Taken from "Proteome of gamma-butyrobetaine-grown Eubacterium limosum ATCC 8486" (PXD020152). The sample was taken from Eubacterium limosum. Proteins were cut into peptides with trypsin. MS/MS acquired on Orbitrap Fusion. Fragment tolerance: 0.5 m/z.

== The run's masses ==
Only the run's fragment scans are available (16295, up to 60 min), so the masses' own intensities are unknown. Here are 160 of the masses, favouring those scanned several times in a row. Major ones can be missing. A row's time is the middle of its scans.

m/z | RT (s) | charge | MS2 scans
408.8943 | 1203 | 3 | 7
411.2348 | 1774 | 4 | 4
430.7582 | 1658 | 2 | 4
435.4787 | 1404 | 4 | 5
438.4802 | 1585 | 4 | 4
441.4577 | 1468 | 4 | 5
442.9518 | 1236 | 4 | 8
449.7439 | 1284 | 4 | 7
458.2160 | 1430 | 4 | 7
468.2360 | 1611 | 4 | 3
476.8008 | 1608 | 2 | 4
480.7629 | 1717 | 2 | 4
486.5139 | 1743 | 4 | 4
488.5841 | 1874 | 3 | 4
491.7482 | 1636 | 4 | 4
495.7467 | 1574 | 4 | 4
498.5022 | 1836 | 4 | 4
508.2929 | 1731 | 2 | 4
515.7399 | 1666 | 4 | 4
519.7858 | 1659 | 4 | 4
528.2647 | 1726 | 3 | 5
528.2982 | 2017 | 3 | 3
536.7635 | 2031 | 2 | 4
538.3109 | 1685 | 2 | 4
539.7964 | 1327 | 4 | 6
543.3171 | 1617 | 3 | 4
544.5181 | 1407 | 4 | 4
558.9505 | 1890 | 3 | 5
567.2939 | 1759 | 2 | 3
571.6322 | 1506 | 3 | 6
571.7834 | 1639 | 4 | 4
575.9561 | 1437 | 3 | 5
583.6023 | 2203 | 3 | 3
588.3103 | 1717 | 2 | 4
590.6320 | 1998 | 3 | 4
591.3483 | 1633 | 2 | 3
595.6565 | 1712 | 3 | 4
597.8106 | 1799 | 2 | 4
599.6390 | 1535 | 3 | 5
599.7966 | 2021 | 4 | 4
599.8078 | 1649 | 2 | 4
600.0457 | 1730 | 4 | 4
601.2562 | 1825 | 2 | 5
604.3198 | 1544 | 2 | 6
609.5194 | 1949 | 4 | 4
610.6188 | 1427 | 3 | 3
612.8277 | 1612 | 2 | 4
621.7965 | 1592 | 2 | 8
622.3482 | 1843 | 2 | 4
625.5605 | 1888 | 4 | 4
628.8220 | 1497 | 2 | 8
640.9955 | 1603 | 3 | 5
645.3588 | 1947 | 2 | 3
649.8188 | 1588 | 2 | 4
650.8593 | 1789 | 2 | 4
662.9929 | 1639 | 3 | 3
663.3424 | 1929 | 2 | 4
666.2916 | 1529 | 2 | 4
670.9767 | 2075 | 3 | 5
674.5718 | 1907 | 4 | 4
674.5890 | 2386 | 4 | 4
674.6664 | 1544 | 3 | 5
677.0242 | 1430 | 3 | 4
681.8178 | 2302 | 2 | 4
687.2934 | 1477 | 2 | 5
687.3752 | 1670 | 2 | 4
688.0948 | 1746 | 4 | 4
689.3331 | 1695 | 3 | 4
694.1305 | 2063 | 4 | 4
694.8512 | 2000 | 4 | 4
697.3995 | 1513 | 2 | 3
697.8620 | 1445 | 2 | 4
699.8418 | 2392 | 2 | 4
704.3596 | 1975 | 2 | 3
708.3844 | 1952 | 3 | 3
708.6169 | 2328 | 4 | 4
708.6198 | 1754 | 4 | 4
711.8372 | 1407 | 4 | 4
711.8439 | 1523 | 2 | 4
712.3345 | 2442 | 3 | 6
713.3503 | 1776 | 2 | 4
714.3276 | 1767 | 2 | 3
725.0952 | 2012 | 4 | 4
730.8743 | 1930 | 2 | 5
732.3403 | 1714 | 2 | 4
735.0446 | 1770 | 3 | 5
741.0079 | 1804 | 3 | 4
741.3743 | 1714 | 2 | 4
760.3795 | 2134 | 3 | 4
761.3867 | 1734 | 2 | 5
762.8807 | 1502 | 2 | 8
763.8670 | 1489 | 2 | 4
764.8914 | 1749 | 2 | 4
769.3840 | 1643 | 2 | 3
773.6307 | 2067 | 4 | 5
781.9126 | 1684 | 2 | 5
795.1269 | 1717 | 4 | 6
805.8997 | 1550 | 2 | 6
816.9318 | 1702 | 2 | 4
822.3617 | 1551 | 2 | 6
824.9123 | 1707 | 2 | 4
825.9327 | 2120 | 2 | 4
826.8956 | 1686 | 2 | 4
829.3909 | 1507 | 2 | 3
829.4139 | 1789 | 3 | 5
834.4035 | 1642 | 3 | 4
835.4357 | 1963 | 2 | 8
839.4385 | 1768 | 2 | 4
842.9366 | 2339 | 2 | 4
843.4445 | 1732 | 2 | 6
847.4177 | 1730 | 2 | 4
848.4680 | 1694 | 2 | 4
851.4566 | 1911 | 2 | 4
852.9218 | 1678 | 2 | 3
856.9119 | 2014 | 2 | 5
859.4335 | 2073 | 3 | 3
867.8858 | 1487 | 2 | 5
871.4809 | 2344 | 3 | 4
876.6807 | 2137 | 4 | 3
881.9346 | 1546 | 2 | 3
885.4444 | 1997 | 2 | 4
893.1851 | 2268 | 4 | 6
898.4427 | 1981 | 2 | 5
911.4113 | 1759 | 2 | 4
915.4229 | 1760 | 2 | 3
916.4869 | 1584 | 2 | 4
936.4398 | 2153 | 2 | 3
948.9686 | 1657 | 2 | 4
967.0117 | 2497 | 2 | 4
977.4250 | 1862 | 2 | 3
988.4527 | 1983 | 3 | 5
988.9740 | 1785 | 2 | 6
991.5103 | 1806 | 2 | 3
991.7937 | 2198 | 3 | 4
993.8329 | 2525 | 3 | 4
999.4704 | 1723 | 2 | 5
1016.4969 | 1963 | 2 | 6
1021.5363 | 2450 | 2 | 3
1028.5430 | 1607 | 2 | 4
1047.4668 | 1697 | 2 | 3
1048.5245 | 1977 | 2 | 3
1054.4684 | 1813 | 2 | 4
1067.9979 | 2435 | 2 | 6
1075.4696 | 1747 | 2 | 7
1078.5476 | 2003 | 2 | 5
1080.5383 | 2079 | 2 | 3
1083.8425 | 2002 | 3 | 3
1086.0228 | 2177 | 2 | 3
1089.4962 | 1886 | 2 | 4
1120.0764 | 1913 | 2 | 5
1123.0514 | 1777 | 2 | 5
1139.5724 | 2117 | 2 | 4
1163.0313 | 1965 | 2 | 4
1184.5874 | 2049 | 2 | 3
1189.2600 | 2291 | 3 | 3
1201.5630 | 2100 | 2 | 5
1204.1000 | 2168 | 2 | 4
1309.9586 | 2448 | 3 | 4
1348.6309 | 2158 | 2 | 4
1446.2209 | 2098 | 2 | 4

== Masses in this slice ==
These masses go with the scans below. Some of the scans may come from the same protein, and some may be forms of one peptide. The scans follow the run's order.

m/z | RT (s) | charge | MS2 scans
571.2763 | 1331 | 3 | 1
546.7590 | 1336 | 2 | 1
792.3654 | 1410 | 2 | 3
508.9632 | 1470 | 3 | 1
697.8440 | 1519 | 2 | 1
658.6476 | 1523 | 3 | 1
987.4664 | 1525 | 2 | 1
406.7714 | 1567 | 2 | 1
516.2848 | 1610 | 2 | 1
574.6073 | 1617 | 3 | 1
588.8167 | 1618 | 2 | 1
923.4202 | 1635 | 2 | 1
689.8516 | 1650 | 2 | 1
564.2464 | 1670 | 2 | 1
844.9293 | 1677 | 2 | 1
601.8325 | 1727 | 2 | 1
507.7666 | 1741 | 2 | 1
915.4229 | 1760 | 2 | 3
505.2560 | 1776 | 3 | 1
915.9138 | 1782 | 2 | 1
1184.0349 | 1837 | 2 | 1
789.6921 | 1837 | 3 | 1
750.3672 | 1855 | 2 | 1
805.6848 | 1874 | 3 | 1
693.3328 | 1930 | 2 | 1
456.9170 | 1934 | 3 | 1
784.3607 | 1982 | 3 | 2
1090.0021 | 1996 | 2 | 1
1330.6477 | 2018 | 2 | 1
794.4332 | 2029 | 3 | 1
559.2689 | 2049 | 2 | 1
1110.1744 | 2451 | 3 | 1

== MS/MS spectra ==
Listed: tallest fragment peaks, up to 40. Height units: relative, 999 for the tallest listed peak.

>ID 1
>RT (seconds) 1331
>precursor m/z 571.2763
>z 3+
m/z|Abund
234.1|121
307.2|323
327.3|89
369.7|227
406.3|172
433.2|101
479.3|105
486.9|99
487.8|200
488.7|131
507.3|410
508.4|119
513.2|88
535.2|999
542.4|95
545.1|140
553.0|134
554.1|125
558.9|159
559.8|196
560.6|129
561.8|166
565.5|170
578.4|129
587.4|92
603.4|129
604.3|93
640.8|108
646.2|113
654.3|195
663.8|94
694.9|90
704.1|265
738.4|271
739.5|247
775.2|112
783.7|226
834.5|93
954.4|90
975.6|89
Fragment matches: 307.2 y2, 327.3 b3, 369.7 y6^2+, 406.3 y3, 487.8 b9^2+, 507.3 y4, 508.4 y4 M+1, 558.9 b10-H2O^2+, 565.5 prec-H2O^3+, 578.4 y5, 603.4 b11^2+, 738.4 y6, 783.7 b14^2+ or y14-H2O^2+, 954.4 y8
Leading candidate: KVVITGC[Carbamidomethyl]SEC[Carbamidomethyl]ATVC[Carbamidomethyl]K 0.99

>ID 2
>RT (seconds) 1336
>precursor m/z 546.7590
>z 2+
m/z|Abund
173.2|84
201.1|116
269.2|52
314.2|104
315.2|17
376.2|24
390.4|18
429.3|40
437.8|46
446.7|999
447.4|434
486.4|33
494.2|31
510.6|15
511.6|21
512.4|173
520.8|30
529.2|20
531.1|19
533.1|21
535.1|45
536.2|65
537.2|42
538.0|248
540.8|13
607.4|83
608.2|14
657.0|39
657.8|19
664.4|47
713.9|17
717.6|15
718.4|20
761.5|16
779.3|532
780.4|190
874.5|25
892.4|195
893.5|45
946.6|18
Fragment matches: 173.2 a2, 201.1 b2, 314.2 b3, 376.2 y4, 429.3 b4, 437.8 y9-H2O^2+, 446.7 y9^2+, 486.4 b5, 536.2 y5, 538.0 prec-H2O^2+, 607.4 y6, 608.2 y6 M+1, 664.4 y7, 779.3 y8, 780.4 y8 M+1, 874.5 y9-H2O, 892.4 y9, 893.5 y9 M+1
Leading candidate: SLLN[Deamidated]GAC[Carbamidomethyl]GGSR 0.99

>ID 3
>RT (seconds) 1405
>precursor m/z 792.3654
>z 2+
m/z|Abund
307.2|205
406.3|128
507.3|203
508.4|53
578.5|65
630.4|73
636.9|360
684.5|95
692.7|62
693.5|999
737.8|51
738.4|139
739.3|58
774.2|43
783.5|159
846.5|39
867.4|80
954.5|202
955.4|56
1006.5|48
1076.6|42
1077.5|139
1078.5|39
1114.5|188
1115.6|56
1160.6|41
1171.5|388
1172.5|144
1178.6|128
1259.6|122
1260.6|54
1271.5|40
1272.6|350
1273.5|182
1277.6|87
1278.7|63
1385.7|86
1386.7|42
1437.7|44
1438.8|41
Compared with scan 1, this peptide measures about 128.09 Da lighter. Recurring here: scan 1's y2, y3, y4, y5, y6 and y8.
Fragment matches: 307.2 y2, 406.3 y3, 507.3 y4, 508.4 y4 M+1, 578.5 y5, 630.4 b6, 636.9 y11^2+, 684.5 y12-H2O^2+, 693.5 y12^2+, 738.4 y6, 739.3 y6 M+1, 783.5 prec-H2O^2+, 846.5 b8, 867.4 y7, 954.5 y8, 955.4 y8 M+1, 1006.5 b9, 1077.5 b10, 1078.5 b10 M+1, 1114.5 y9, 1115.6 y9 M+1, 1160.6 b11-H2O, 1171.5 y10, 1172.5 y10 M+1, 1178.6 b11, 1259.6 b12-H2O, 1260.6 b12-H2O M+1, 1272.6 y11, 1273.5 y11 M+1, 1277.6 b12, 1278.7 b12 M+1, 1385.7 y12, 1386.7 y12 M+1, 1437.7 b13, 1438.8 b13 M+1
Leading candidate: VVITGC[Carbamidomethyl]SEC[Carbamidomethyl]ATVC[Carbamidomethyl]K 0.99

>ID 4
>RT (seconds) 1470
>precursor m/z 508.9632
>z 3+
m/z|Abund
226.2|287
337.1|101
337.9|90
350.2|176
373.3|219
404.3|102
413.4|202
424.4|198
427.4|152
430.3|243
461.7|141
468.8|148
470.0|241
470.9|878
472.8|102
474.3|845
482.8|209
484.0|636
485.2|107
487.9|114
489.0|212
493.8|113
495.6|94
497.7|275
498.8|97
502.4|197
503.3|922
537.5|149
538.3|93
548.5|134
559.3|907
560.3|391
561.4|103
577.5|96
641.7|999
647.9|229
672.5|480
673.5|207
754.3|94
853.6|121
Fragment matches: 226.2 b2-H2O, 373.3 y3, 430.3 b4, 470.9 y13^3+, 484.0 b9^2+, 502.4 y4, 503.3 prec-H2O^3+, 548.5 y10^2+, 559.3 y5, 560.3 y5 M+1, 641.7 y12^2+, 672.5 y6, 673.5 y6 M+1, 853.6 b8 or y8-NH3
Leading candidate: DKGEKPVVLGEVVR 0.99

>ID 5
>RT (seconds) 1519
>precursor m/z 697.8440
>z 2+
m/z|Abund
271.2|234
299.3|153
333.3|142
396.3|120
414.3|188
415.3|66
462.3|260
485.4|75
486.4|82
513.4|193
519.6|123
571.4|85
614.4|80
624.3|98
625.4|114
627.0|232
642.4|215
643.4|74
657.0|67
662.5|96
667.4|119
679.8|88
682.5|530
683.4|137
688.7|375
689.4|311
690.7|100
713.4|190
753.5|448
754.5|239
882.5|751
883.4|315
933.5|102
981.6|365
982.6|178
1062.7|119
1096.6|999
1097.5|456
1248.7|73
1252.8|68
Fragment matches: 271.2 a4, 299.3 b4, 333.3 y3, 396.3 b5-H2O, 414.3 b5, 415.3 b5 M+1, 462.3 y4, 485.4 a6, 513.4 b6, 614.4 a7, 625.4 y5, 627.0 y12^2+, 642.4 b7, 643.4 b7 M+1, 662.5 y13^2+, 682.5 y6, 683.4 y6 M+1, 688.7 prec-H2O^2+, 713.4 b8, 753.5 y7, 754.5 y7 M+1, 882.5 y8, 883.4 y8 M+1, 933.5 b10, 981.6 y9, 982.6 y9 M+1, 1062.7 b11, 1096.6 y10, 1097.5 y10 M+1, 1248.7 b13, 1252.8 y12
Leading candidate: AAGVDVEAGYESVK 0.99

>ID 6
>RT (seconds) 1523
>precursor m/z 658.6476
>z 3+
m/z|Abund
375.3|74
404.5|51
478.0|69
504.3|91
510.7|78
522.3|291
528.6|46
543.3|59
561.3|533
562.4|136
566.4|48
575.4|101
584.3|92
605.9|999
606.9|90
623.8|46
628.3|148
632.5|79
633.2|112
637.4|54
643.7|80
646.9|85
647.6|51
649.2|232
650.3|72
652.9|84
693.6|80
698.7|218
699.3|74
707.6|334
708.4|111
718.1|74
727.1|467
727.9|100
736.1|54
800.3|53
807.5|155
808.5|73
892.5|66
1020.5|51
Fragment matches: 375.3 y3, 478.0 y8^2+, 504.3 y4, 510.7 b9^2+, 522.3 b4, 528.6 y9^2+, 543.3 y5-H2O, 561.3 y5, 562.4 y5 M+1, 575.4 b10-H2O^2+, 584.3 b10^2+, 652.9 prec-H2O^3+, 707.6 b12^2+, 727.1 y13^2+, 736.1 b13^2+, 807.5 y7, 1020.5 b9
Leading candidate: KETYPANDTM[Oxidation]FVGETVR 0.99

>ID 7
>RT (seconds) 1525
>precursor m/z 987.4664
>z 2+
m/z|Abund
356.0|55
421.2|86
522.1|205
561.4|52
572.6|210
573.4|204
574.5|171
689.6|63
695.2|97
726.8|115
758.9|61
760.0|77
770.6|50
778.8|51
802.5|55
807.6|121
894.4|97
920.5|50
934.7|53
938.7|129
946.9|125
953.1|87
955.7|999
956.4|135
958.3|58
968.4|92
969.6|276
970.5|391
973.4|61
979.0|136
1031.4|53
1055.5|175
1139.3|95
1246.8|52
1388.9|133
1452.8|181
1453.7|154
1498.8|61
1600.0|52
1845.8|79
The same neutral mass as scan 6, in a different charge state and at about the same time. Shared peaks include scan 6's b4, y5 and y7.
Fragment matches: 522.1 b4, 561.4 y5, 726.8 y13^2+ or b13-H2O^2+, 807.6 y7, 1055.5 y9, 1452.8 y13, 1845.8 y16
Leading candidate: KETYPANDTM[Oxidation]FVGETVR 0.90

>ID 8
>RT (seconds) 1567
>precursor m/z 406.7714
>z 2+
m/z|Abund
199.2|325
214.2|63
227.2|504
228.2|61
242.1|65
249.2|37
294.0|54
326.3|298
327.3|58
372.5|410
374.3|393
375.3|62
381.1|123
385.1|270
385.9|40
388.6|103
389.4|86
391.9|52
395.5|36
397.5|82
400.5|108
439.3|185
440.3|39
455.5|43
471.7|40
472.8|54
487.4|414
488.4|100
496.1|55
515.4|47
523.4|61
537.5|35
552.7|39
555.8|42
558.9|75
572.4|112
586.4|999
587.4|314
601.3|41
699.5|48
Fragment matches: 199.2 a2, 227.2 b2, 326.3 b3, 374.3 y4, 375.3 y4 M+1, 439.3 b4, 440.3 b4 M+1, 487.4 y5, 488.4 y5 M+1, 586.4 y6, 587.4 y6 M+1, 699.5 y7
Leading candidate: ILVIGAAR 0.99

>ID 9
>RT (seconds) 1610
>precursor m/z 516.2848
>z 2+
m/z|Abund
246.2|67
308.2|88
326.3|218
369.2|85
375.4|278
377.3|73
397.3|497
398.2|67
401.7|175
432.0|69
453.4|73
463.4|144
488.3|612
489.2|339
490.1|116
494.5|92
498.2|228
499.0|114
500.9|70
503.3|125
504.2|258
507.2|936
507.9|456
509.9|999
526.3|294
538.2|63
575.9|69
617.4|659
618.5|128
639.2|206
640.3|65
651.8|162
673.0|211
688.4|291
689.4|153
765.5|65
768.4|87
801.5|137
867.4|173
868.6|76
Fragment matches: 246.2 y2, 326.3 b3-H2O, 375.4 y3, 397.3 b4-H2O, 398.2 b4-H2O M+1, 488.3 y4, 507.2 prec-H2O^2+, 526.3 b5-H2O, 617.4 y5, 618.5 y5 M+1, 639.2 b6-H2O, 640.3 b6-H2O M+1, 688.4 y6, 689.4 y6 M+1, 768.4 b7-H2O, 801.5 y7, 867.4 b8-H2O, 868.6 b8-H2O M+1
Leading candidate: ETLAELEVK 0.99

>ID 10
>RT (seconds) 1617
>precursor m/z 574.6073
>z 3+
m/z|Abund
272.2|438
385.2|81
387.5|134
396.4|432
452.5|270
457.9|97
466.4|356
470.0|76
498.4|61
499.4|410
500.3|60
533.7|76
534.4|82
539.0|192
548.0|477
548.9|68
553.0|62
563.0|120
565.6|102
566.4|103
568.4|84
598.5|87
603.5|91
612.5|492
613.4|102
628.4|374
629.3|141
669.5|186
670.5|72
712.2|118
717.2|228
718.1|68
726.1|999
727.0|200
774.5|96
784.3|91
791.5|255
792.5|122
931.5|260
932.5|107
Fragment matches: 272.2 y2, 385.2 y3 or a4, 396.4 y6^2+, 466.4 b10^2+, 470.0 y7^2+, 498.4 y8^2+, 499.4 y4, 500.3 y4 M+1, 548.0 b11^2+, 603.5 b12-H2O^2+, 612.5 b12^2+, 628.4 y5, 629.3 y5 M+1, 669.5 b13^2+, 726.1 b14^2+, 774.5 b15^2+ or y6-NH3, 784.3 b9, 791.5 y6, 792.5 y6 M+1, 931.5 b10, 932.5 b10 M+1
Leading candidate: GMSHVTGGGFYENIPR 0.99

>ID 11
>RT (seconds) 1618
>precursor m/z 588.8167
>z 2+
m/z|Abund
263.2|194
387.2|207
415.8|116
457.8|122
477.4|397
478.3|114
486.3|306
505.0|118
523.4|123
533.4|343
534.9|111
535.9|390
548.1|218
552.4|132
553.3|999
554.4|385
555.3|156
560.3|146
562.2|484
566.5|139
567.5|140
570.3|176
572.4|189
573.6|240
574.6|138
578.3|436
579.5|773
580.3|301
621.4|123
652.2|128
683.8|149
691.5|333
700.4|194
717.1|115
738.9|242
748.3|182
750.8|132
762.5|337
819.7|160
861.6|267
Fragment matches: 477.4 y5, 478.3 y5 M+1, 486.3 b5, 505.0 y10^2+, 553.3 y11^2+, 560.3 y6-H2O, 578.3 y6, 691.5 y7, 700.4 b7, 762.5 y8, 861.6 y9
Leading candidate: APFVAITGTN[Deamidated]GK 0.90

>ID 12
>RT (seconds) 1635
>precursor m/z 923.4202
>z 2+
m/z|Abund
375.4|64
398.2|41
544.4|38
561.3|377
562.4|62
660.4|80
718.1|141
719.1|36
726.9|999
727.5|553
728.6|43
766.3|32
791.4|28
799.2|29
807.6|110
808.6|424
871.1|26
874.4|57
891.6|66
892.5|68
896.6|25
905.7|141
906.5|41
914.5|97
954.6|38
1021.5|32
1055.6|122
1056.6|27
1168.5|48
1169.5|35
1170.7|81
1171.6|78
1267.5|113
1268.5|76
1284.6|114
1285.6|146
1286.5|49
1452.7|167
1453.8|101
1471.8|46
Compared with scan 7, the neutral mass is about 128.09 Da lighter. Recurring here: that scan's y5, y7, y9 and y13.
Fragment matches: 375.4 y3, 561.3 y5, 660.4 y6, 718.1 y13-H2O^2+, 726.9 y13^2+, 791.4 b7, 807.6 y7, 808.6 y14^2+, 874.4 b8-H2O, 892.5 b8, 914.5 prec-H2O^2+, 954.6 y8, 1021.5 b9-H2O, 1055.6 y9, 1056.6 y9 M+1, 1168.5 b10-H2O, 1170.7 y10, 1267.5 b11-H2O or y11-NH3, 1284.6 y11, 1285.6 b11, 1286.5 b11 M+1, 1452.7 y13, 1453.8 y13 M+1, 1471.8 b13
Leading candidate: ETYPANDTM[Oxidation]FVGETVR 0.99

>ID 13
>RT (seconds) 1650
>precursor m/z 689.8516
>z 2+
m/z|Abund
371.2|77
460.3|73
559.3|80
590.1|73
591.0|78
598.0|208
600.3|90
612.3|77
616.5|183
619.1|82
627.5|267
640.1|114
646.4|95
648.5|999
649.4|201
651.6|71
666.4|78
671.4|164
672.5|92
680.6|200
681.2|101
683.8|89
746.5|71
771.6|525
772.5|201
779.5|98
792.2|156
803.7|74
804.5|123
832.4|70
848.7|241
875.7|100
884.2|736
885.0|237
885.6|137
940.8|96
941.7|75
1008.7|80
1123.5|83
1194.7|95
Fragment matches: 371.2 b4, 559.3 y5, 598.0 y11^2+, 600.3 b6, 616.5 y6, 681.2 prec-H2O^2+, 746.5 b7-NH3, 779.5 y7, 1008.7 y9, 1123.5 y10, 1194.7 y11
Leading candidate: IAADDNYGGTLLR 0.99

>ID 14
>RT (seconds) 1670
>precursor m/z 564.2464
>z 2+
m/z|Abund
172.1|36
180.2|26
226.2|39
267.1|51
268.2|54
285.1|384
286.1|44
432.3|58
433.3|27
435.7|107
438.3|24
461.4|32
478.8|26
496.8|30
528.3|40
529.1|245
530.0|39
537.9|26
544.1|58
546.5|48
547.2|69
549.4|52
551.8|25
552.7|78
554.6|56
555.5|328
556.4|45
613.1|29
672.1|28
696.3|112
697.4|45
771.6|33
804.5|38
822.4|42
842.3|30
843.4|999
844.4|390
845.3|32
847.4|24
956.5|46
Fragment matches: 172.1 b2, 268.2 b3-NH3, 285.1 b3, 432.3 b4, 438.3 y3, 478.8 y7^2+, 555.5 prec-H2O^2+, 696.3 y5, 697.4 y5 M+1, 804.5 b7-NH3, 843.4 y6, 844.4 y6 M+1, 956.5 y7
Leading candidate: NGIFEEMC[Carbamidomethyl]K 0.99

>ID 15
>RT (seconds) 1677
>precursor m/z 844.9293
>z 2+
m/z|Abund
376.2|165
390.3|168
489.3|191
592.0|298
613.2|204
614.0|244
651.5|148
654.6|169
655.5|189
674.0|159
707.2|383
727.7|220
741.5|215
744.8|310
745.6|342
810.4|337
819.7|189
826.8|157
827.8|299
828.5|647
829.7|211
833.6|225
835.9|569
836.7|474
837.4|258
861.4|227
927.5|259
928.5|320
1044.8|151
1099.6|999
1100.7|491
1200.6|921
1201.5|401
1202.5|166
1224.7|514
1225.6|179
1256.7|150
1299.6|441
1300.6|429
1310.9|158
Fragment matches: 390.3 b3, 489.3 b4, 592.0 y11-H2O^2+, 654.6 y5, 707.2 y13^2+, 741.5 y6, 828.5 y7, 833.6 a8, 835.9 prec-H2O^2+, 861.4 b8, 927.5 y8, 1099.6 y10, 1100.7 y10 M+1, 1200.6 y11, 1201.5 y11 M+1, 1299.6 y12, 1300.6 y12 M+1
Leading candidate: LYIVTN[Deamidated]GVSSTQYSR 0.95

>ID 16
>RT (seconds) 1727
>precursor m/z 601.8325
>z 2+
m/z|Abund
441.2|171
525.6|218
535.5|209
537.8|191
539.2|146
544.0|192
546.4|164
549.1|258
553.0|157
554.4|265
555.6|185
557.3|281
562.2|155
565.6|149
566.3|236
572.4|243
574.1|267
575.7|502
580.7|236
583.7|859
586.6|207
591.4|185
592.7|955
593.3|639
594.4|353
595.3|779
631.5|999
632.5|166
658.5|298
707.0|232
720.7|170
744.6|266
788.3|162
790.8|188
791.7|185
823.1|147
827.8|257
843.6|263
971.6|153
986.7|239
Fragment matches: 441.2 b4-H2O, 554.4 b5-H2O, 572.4 b5, 592.7 prec-H2O^2+, 631.5 y7, 632.5 y7 M+1, 744.6 y8, 843.6 y9, 971.6 b10
Leading candidate: EMVVIGTGLAGR 0.90

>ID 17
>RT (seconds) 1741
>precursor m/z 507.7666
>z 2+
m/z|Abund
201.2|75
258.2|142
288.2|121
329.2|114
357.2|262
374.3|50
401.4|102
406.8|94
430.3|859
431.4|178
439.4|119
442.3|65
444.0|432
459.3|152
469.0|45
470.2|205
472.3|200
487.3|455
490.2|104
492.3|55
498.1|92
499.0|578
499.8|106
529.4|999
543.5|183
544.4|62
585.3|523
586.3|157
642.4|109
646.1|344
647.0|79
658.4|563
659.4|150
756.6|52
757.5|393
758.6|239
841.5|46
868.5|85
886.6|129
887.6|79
Fragment matches: 258.2 b3, 329.2 a4, 357.2 b4, 430.3 y3, 431.4 y3 M+1, 444.0 y7^2+, 472.3 b5, 499.0 prec-H2O^2+, 543.5 y4, 544.4 y4 M+1, 585.3 b6, 586.3 b6 M+1, 658.4 y5, 659.4 y5 M+1, 757.5 y6, 758.6 y6 M+1, 868.5 b8, 886.6 y7, 887.6 y7 M+1
Leading candidate: GAEVDIPWK 0.99

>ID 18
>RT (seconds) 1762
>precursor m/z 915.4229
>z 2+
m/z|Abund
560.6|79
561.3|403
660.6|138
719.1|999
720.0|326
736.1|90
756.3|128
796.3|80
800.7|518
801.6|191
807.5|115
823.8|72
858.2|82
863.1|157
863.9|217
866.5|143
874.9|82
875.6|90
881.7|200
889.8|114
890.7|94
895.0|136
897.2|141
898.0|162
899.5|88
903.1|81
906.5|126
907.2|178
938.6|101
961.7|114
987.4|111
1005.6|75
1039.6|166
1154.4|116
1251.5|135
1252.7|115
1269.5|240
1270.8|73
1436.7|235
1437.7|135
Relative to scan 12, the neutral mass is about 15.99 Da lighter. Shared peaks include that scan's y5, y6 and y7. Moved by the same mass: scan 12's b11 to 1269.5, y8 to 938.6, y9 to 1039.6, y10 to 1154.4, y13 to 1436.7.
Fragment matches: 561.3 y5, 660.6 y6, 719.1 y13^2+, 800.7 y14^2+, 807.5 y7, 906.5 prec-H2O^2+, 938.6 y8, 1005.6 b9-H2O, 1039.6 y9, 1154.4 y10, 1251.5 b11-H2O or y11-NH3, 1269.5 b11, 1436.7 y13, 1437.7 y13 M+1
Leading candidate: ETYPANDTMFVGETVR 0.99

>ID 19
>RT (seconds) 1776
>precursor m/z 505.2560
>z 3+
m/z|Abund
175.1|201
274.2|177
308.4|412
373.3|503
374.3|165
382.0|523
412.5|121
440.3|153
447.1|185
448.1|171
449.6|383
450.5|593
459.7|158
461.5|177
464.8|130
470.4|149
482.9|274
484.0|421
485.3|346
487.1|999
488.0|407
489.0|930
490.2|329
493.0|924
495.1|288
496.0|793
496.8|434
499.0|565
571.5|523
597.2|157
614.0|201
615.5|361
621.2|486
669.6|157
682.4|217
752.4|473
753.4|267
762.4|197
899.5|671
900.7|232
Fragment matches: 175.1 y1, 274.2 y2, 308.4 y5^2+, 373.3 y3, 374.3 y3 M+1, 382.0 y6^2+, 450.5 b7^2+, 571.5 y9^2+ or b9^2+, 615.5 y5, 621.2 b10^2+, 752.4 b6, 753.4 b6 M+1, 899.5 b7
Leading candidate: KEDYSEFIEVVR 0.99

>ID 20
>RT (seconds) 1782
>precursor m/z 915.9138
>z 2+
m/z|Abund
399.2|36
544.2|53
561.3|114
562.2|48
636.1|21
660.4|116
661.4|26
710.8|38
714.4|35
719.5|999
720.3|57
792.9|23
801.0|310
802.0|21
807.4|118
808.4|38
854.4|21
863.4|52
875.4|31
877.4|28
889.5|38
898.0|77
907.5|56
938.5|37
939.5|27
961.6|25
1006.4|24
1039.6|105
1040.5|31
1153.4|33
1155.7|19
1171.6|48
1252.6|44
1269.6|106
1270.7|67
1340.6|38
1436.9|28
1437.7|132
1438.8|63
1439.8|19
Compared with scan 18, the neutral mass is about 0.98 Da heavier. The peaks in common include scan 18's y5, y6, y7, y8, y9, y13^2+ and y14^2+.
Fragment matches: 561.3 y5, 660.4 y6, 661.4 y6 M+1, 719.5 y13^2+, 801.0 y14^2+, 807.4 y7, 808.4 y7 M+1, 875.4 b8-H2O, 938.5 y8, 939.5 y8 M+1, 1006.4 b9-H2O, 1039.6 y9, 1040.5 y9 M+1, 1153.4 b10-H2O, 1171.6 b10, 1269.6 y11, 1340.6 y12, 1437.7 y13, 1438.8 y13 M+1
Leading candidate: ETYPAN[Deamidated]DTMFVGETVR 0.85 or another sequence or form 0.15

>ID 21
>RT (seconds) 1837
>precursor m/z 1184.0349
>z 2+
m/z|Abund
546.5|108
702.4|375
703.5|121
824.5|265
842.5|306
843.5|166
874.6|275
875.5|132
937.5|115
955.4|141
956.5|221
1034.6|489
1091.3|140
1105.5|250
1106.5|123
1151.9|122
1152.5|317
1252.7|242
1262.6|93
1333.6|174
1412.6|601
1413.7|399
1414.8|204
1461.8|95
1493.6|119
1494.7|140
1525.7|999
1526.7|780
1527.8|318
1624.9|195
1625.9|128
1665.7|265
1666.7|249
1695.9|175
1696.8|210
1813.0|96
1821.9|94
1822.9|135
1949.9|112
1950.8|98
Fragment matches: 546.5 y5, 702.4 y7, 703.5 y7 M+1, 824.5 b9-H2O, 842.5 b9, 843.5 b9 M+1, 874.6 y9, 875.5 y9 M+1, 937.5 b10-H2O, 955.4 b10, 1034.6 y10, 1091.3 y21^2+, 1105.5 y11, 1106.5 y11 M+1, 1252.7 y12, 1262.6 b12, 1333.6 b13, 1412.6 y13, 1413.7 y13 M+1, 1493.6 b14, 1525.7 y14, 1526.7 y14 M+1, 1624.9 y15, 1625.9 y15 M+1, 1665.7 b16, 1666.7 b16 M+1, 1695.9 y16, 1696.8 y16 M+1, 1821.9 b18, 1949.9 b19, 1950.8 b19 M+1
Leading candidate: GELGEADAVLC[Carbamidomethyl]M[Oxidation]AC[Carbamidomethyl]GDGVQTVAK 0.99

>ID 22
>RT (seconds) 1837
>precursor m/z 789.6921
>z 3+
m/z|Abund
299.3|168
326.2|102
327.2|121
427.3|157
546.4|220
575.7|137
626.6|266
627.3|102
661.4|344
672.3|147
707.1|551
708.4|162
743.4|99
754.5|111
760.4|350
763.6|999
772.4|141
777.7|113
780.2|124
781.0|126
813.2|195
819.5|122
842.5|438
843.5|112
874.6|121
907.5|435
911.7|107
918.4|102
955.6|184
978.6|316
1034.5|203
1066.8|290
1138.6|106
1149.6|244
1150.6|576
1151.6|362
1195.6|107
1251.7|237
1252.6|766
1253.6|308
The same neutral mass as scan 21, at another charge and at about the same time. Shared peaks include that scan's b9, b10, y5, y9, y10 and y12.
Fragment matches: 299.3 y3-H2O, 546.4 y5, 626.6 y12^2+, 672.3 b7, 707.1 y13^2+, 743.4 b8, 754.5 y14-H2O^2+, 763.6 y14^2+, 813.2 y15^2+, 842.5 b9, 843.5 b9 M+1, 874.6 y9, 911.7 b18^2+, 955.6 b10, 1034.5 y10, 1066.8 b21-H2O^2+, 1252.6 y12, 1253.6 y12 M+1
Leading candidate: GELGEADAVLC[Carbamidomethyl]M[Oxidation]AC[Carbamidomethyl]GDGVQTVAK 0.90

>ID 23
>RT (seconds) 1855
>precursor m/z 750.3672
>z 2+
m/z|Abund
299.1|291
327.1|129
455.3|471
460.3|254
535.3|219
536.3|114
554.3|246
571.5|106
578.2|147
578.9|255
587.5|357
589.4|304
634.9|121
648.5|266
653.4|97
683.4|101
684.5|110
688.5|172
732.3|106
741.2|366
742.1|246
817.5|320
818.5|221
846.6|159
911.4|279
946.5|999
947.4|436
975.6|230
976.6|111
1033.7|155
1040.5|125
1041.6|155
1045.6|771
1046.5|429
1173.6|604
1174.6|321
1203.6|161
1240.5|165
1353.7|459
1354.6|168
Fragment matches: 299.1 a2, 327.1 b2, 455.3 b3, 460.3 y4, 554.3 b4, 587.5 y10^2+, 589.4 y5, 683.4 b5, 688.5 y6, 741.2 prec-H2O^2+, 817.5 y7, 911.4 b7, 946.5 y8, 947.4 y8 M+1, 1040.5 b8, 1045.6 y9, 1046.5 y9 M+1, 1173.6 y10, 1174.6 y10 M+1, 1240.5 b10, 1353.7 b11, 1354.6 b11 M+1
Leading candidate: YYQVEEVEEALK 0.99

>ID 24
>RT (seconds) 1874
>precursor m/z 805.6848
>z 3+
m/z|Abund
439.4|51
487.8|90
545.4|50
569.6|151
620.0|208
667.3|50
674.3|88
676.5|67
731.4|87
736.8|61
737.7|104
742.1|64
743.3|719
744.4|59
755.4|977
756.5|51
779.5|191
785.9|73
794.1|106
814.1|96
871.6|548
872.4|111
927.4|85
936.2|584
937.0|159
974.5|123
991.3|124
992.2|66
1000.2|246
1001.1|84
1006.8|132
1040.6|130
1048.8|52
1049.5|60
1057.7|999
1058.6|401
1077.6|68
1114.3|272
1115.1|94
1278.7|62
Fragment matches: 439.4 y6^2+, 487.8 y7^2+, 545.4 b5, 569.6 y8^2+, 620.0 y9^2+, 674.3 b6, 676.5 y10^2+, 742.1 y11^2+, 743.3 y18^3+, 814.1 y13^2+, 871.6 y14^2+, 927.4 y15-NH3^2+ or y15-H2O^2+, 936.2 y15^2+, 974.5 y7, 1000.2 y16^2+, 1057.7 y17^2+, 1077.6 b18^2+, 1114.3 y18^2+, 1278.7 b12
Leading candidate: GMIDQEDGSMITYPHYWESR 0.99

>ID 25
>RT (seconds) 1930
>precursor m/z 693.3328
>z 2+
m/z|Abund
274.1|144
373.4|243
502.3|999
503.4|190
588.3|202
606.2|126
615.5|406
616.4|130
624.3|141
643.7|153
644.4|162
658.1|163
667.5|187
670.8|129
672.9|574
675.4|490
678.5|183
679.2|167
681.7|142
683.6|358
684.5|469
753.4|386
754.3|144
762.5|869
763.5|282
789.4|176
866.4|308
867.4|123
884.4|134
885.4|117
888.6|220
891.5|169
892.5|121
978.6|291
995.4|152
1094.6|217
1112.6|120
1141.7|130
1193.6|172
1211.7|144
Compared with scan 19, this peptide measures about 128.10 Da lighter. Shared peaks include that scan's y2, y3 and y5. Shifted by that mass: that scan's b6 to 624.3 (b5 here).
Fragment matches: 274.1 y2, 373.4 y3, 502.3 y4, 503.4 y4 M+1, 606.2 b5-H2O, 615.5 y5, 616.4 y5 M+1, 624.3 b5, 684.5 prec-H2O^2+, 753.4 b6-H2O, 754.3 b6-H2O M+1, 762.5 y6, 763.5 y6 M+1, 866.4 b7-H2O, 867.4 b7-H2O M+1, 884.4 b7, 891.5 y7, 892.5 y7 M+1, 978.6 y8, 995.4 b8-H2O, 1094.6 b9-H2O, 1112.6 b9, 1141.7 y9, 1193.6 b10-H2O, 1211.7 b10
Leading candidate: EDYSEFIEVVR 0.99

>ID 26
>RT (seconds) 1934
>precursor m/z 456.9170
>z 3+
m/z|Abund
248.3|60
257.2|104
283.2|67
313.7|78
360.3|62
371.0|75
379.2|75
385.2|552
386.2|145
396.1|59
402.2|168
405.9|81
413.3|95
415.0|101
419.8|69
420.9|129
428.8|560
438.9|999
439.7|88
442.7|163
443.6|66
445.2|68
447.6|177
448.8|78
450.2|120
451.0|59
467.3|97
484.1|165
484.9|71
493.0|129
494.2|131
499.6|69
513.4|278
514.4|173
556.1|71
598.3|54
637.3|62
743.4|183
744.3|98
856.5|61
Fragment matches: 257.2 y4^2+, 313.7 y5^2+, 385.2 y3, 386.2 y3 M+1, 419.8 b7-H2O^2+, 428.8 b7^2+, 442.7 y7^2+, 467.3 b4-H2O, 484.1 b8-H2O^2+, 493.0 b8^2+, 499.6 y8^2+, 513.4 y4, 556.1 y9^2+, 743.4 b6, 744.3 b6 M+1, 856.5 b7
Leading candidate: EELLEEIQPLR 0.99

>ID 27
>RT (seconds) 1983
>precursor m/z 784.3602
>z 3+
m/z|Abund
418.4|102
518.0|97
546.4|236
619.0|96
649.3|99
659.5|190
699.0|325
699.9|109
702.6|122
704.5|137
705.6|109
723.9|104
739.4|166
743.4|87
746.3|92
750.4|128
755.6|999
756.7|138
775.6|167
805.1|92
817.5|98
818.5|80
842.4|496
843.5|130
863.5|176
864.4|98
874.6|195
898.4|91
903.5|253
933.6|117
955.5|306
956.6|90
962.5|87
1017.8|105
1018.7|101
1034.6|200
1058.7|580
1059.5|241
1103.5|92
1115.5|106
Against scan 22, this peptide measures about 16.00 Da lighter. Recurring here: that scan's b8, b9, b10, y5, y9 and y10. Shifted by that mass, divided by the ion's charge: that scan's b18^2+ to 903.5, y12^2+ to 619.0, y13^2+ to 699.0, y14^2+ to 755.6, y15^2+ to 805.1.
Fragment matches: 418.4 y4, 518.0 y10^2+, 546.4 y5, 619.0 y12^2+, 659.5 b13^2+, 699.0 y13^2+, 702.6 y7, 739.4 b14^2+, 743.4 b8, 755.6 y14^2+, 805.1 y15^2+, 817.5 y8, 842.4 b9, 843.5 b9 M+1, 874.6 y9, 903.5 b18^2+, 933.6 y18^2+, 955.5 b10, 956.6 b10 M+1, 1034.6 y10, 1058.7 b21-H2O^2+, 1115.5 b11
Leading candidate: GELGEADAVLC[Carbamidomethyl]MAC[Carbamidomethyl]GDGVQTVAK 0.99

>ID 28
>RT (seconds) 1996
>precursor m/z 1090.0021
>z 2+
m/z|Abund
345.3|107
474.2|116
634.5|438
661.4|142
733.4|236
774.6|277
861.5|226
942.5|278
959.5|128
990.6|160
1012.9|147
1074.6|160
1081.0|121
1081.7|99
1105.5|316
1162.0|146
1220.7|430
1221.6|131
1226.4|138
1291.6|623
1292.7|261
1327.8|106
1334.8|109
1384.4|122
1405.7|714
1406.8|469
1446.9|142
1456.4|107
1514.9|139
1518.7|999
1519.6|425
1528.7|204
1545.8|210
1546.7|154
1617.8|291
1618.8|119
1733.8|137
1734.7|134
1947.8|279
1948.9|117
Fragment matches: 345.3 y3, 474.2 y4, 634.5 y5, 661.4 b6, 733.4 y6, 774.6 b7, 861.5 y7, 942.5 b9-NH3, 959.5 b9, 990.6 y8, 1074.6 b10, 1081.0 prec-H2O^2+, 1105.5 y9, 1220.7 y10, 1221.6 y10 M+1, 1291.6 y11, 1292.7 y11 M+1, 1405.7 y12, 1406.8 y12 M+1, 1446.9 b13, 1518.7 y13, 1519.6 y13 M+1, 1528.7 b14-NH3, 1545.8 b14, 1546.7 b14 M+1, 1617.8 y14, 1618.8 y14 M+1, 1947.8 b17, 1948.9 b17 M+1
Leading candidate: GEDFLVLNADDEQVC[Carbamidomethyl]ELGR 0.99

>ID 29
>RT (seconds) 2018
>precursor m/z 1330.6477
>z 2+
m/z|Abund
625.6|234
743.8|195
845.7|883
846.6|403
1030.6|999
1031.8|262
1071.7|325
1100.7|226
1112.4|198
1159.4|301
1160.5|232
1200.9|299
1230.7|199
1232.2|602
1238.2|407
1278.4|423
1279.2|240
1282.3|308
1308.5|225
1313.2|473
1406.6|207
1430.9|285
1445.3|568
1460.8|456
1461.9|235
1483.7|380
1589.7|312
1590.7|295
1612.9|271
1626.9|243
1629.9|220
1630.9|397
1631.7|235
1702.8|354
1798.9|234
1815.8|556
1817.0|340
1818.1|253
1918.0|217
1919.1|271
Fragment matches: 625.6 y5, 743.8 b8, 845.7 y7, 846.6 y7 M+1, 1030.6 y9, 1071.7 b11, 1100.7 y21-H2O^2+, 1159.4 y22^2+ or y10, 1200.9 b12, 1230.7 y11, 1430.9 b14, 1460.8 y13, 1461.9 y13 M+1, 1589.7 y14, 1590.7 y14 M+1, 1612.9 b16-H2O, 1630.9 b16, 1702.8 y15, 1798.9 b18-NH3, 1815.8 b18, 1817.0 b18 M+1, 1918.0 y17, 1919.1 y17 M+1
Leading candidate: MVLVGATASQIEETAEGQGYYSTVR 0.90

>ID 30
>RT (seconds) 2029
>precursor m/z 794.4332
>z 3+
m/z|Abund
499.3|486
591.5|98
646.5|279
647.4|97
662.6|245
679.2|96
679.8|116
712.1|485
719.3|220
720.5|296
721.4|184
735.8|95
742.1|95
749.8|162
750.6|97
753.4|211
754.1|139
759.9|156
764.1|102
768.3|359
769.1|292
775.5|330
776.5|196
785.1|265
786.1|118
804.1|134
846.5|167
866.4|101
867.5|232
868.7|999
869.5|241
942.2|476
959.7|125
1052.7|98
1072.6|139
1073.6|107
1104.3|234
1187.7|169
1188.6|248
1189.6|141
Fragment matches: 499.3 y4, 646.5 y5, 647.4 y5 M+1, 662.6 b12^2+ or y17^3+, 712.1 b13^2+, 768.3 b14^2+, 775.5 y6, 776.5 y6 M+1, 804.1 b15^2+, 846.5 y7, 868.7 b16^2+, 942.2 b17^2+, 959.7 y8, 1104.3 b20^2+
Leading candidate: AVILTDNRPEDVVLAEFPQVR 0.90

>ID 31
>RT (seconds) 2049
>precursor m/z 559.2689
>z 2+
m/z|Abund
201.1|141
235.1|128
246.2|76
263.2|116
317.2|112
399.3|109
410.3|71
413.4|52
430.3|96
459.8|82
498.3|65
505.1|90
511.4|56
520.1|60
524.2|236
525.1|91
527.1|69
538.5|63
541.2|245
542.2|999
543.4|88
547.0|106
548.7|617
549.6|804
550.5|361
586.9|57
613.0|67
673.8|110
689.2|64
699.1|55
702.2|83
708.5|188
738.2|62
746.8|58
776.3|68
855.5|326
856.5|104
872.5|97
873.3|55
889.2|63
Fragment matches: 235.1 a2, 246.2 y2, 263.2 b2, 317.2 y3, 410.3 b3, 413.4 y4-NH3, 430.3 y4, 708.5 y6, 855.5 y7, 856.5 y7 M+1, 872.5 b7
Leading candidate: DFFDYIAAR 0.99

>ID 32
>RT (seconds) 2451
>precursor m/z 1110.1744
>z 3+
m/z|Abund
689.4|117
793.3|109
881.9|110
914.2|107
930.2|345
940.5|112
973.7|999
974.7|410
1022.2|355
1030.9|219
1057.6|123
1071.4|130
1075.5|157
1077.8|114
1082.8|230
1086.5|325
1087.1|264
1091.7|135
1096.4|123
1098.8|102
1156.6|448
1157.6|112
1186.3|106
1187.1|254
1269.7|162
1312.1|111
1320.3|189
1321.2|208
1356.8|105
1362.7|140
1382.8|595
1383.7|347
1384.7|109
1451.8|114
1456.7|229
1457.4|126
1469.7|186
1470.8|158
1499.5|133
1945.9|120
Fragment matches: 689.4 b7, 793.3 y6, 930.2 y15^2+, 940.5 y7, 973.7 y16^2+, 1057.6 b11, 1071.4 y8 or b21^2+, 1086.5 y18^2+, 1156.6 b12, 1157.6 b12 M+1, 1269.7 b13, 1320.3 y23^2+, 1382.8 b14 or b26^2+, 1451.8 b15-H2O, 1469.7 b15, 1470.8 b15 M+1, 1945.9 y16
Leading candidate: VASEC[Carbamidomethyl]AAPGDVVLLSPAC[Carbamidomethyl]ASWDMFDNFEIR at M+1 0.90

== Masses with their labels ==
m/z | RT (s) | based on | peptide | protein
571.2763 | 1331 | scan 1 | KVVITGC[Carbamidomethyl]SEC[Carbamidomethyl]ATVC[Carbamidomethyl]K | 5,10-methylenetetrahydrofolate reductase (A0AAC9QST4)
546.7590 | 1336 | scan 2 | SLLN[Deamidated]GAC[Carbamidomethyl]GGSR | 5,10-methylenetetrahydrofolate reductase (A0AAC9QST4)
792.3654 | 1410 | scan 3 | VVITGC[Carbamidomethyl]SEC[Carbamidomethyl]ATVC[Carbamidomethyl]K | 5,10-methylenetetrahydrofolate reductase (A0AAC9QST4)
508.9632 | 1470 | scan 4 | DKGEKPVVLGEVVR | purM
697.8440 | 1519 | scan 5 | AAGVDVEAGYESVK | purM
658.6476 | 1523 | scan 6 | KETYPANDTM[Oxidation]FVGETVR | 5,10-methylenetetrahydrofolate reductase (A0AAC9QST4)
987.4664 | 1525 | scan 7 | KETYPANDTM[Oxidation]FVGETVR | 5,10-methylenetetrahydrofolate reductase (A0AAC9QST4)
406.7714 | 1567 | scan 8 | ILVIGAAR | murD
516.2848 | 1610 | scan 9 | ETLAELEVK | murD
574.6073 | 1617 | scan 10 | GMSHVTGGGFYENIPR | purM
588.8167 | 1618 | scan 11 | APFVAITGTN[Deamidated]GK | murD
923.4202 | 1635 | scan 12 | ETYPANDTM[Oxidation]FVGETVR | 5,10-methylenetetrahydrofolate reductase (A0AAC9QST4)
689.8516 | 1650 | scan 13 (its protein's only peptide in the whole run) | IAADDNYGGTLLR | GmrSD restriction endonucleases N-terminal domain-containing protein (A0AAC9W2A2) (rests on one peptide)
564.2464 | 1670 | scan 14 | NGIFEEMC[Carbamidomethyl]K | 5,10-methylenetetrahydrofolate reductase (A0AAC9QST4)
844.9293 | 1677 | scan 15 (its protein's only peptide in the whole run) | LYIVTN[Deamidated]GVSSTQYSR | Noncanonical pyrimidine nucleotidase, YjjG family (A0AAC9W4J9) (rests on one peptide)
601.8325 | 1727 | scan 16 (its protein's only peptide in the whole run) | EMVVIGTGLAGR | Mannose-1-phosphate guanyltransferase C-terminal domain-containing protein (A0AAC9QT40) (rests on one peptide)
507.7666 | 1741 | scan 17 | GAEVDIPWK | Glycerol-3-phosphate dehydrogenase (A0AAC9QUM0)
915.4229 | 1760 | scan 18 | ETYPANDTMFVGETVR | 5,10-methylenetetrahydrofolate reductase (A0AAC9QST4)
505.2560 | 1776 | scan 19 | KEDYSEFIEVVR | murD
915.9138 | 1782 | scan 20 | ETYPAN[Deamidated]DTMFVGETVR | 5,10-methylenetetrahydrofolate reductase (A0AAC9QST4)
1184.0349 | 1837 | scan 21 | GELGEADAVLC[Carbamidomethyl]M[Oxidation]AC[Carbamidomethyl]GDGVQTVAK | 5,10-methylenetetrahydrofolate reductase (A0AAC9QST4)
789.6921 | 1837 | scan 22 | GELGEADAVLC[Carbamidomethyl]M[Oxidation]AC[Carbamidomethyl]GDGVQTVAK | 5,10-methylenetetrahydrofolate reductase (A0AAC9QST4)
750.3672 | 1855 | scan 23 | YYQVEEVEEALK | Glycerol-3-phosphate dehydrogenase (A0AAC9QUM0)
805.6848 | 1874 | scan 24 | GMIDQEDGSMITYPHYWESR | Glycerol-3-phosphate dehydrogenase (A0AAC9QUM0)
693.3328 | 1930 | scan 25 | EDYSEFIEVVR | murD
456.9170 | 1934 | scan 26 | EELLEEIQPLR | 5,10-methylenetetrahydrofolate reductase (A0AAC9QST4)
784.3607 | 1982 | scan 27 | GELGEADAVLC[Carbamidomethyl]MAC[Carbamidomethyl]GDGVQTVAK | 5,10-methylenetetrahydrofolate reductase (A0AAC9QST4)
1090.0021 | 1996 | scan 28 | GEDFLVLNADDEQVC[Carbamidomethyl]ELGR | murD
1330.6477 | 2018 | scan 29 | MVLVGATASQIEETAEGQGYYSTVR | murD
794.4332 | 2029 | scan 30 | AVILTDNRPEDVVLAEFPQVR | murD
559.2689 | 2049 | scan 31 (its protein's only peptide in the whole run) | DFFDYIAAR | Noncanonical pyrimidine nucleotidase, YjjG family (A0AAC9W4J9) (rests on one peptide)
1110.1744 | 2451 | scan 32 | VASEC[Carbamidomethyl]AAPGDVVLLSPAC[Carbamidomethyl]ASWDMFDNFEIR at M+1 | murD

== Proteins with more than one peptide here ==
- Scans 1, 2, 3, 6, 7, 12, 14, 18, 20, 21, 22, 26 and 27: 8 peptides of 5,10-methylenetetrahydrofolate reductase (B2M23_04860, A0AAC9QST4). These scans cover residues 21-35, 80-102, 106-131, 153-163 and 190-200 of its 221 residues.
- Scans 4, 5 and 10: 3 peptides of Phosphoribosylformylglycinamidine cyclo-ligase (purM, A0AAC9QVI8). These scans cover residues 9-22, 244-259 and 322-335 of its 342 residues.
- Scans 8, 9, 11, 19, 25, 28, 29, 30 and 32: 9 peptides of UDP-N-acetylmuramoylalanine--D-glutamate ligase (murD, A0AAC9QXR6). These scans cover residues 5-12, 27-56, 113-124, 217-235, 364-375, 381-405 and 415-444 of its 458 residues.
- Scans 15 and 31: 2 peptides of Noncanonical pyrimidine nucleotidase, YjjG family (B2M23_17555, A0AAC9W4J9). These scans cover residues 118-132 and 159-167 of its 229 residues.
- Scans 17, 23 and 24: 3 peptides of Glycerol-3-phosphate dehydrogenase (B2M23_10870, A0AAC9QUM0). These scans cover residues 61-72, 109-128 and 331-339 of its 346 residues.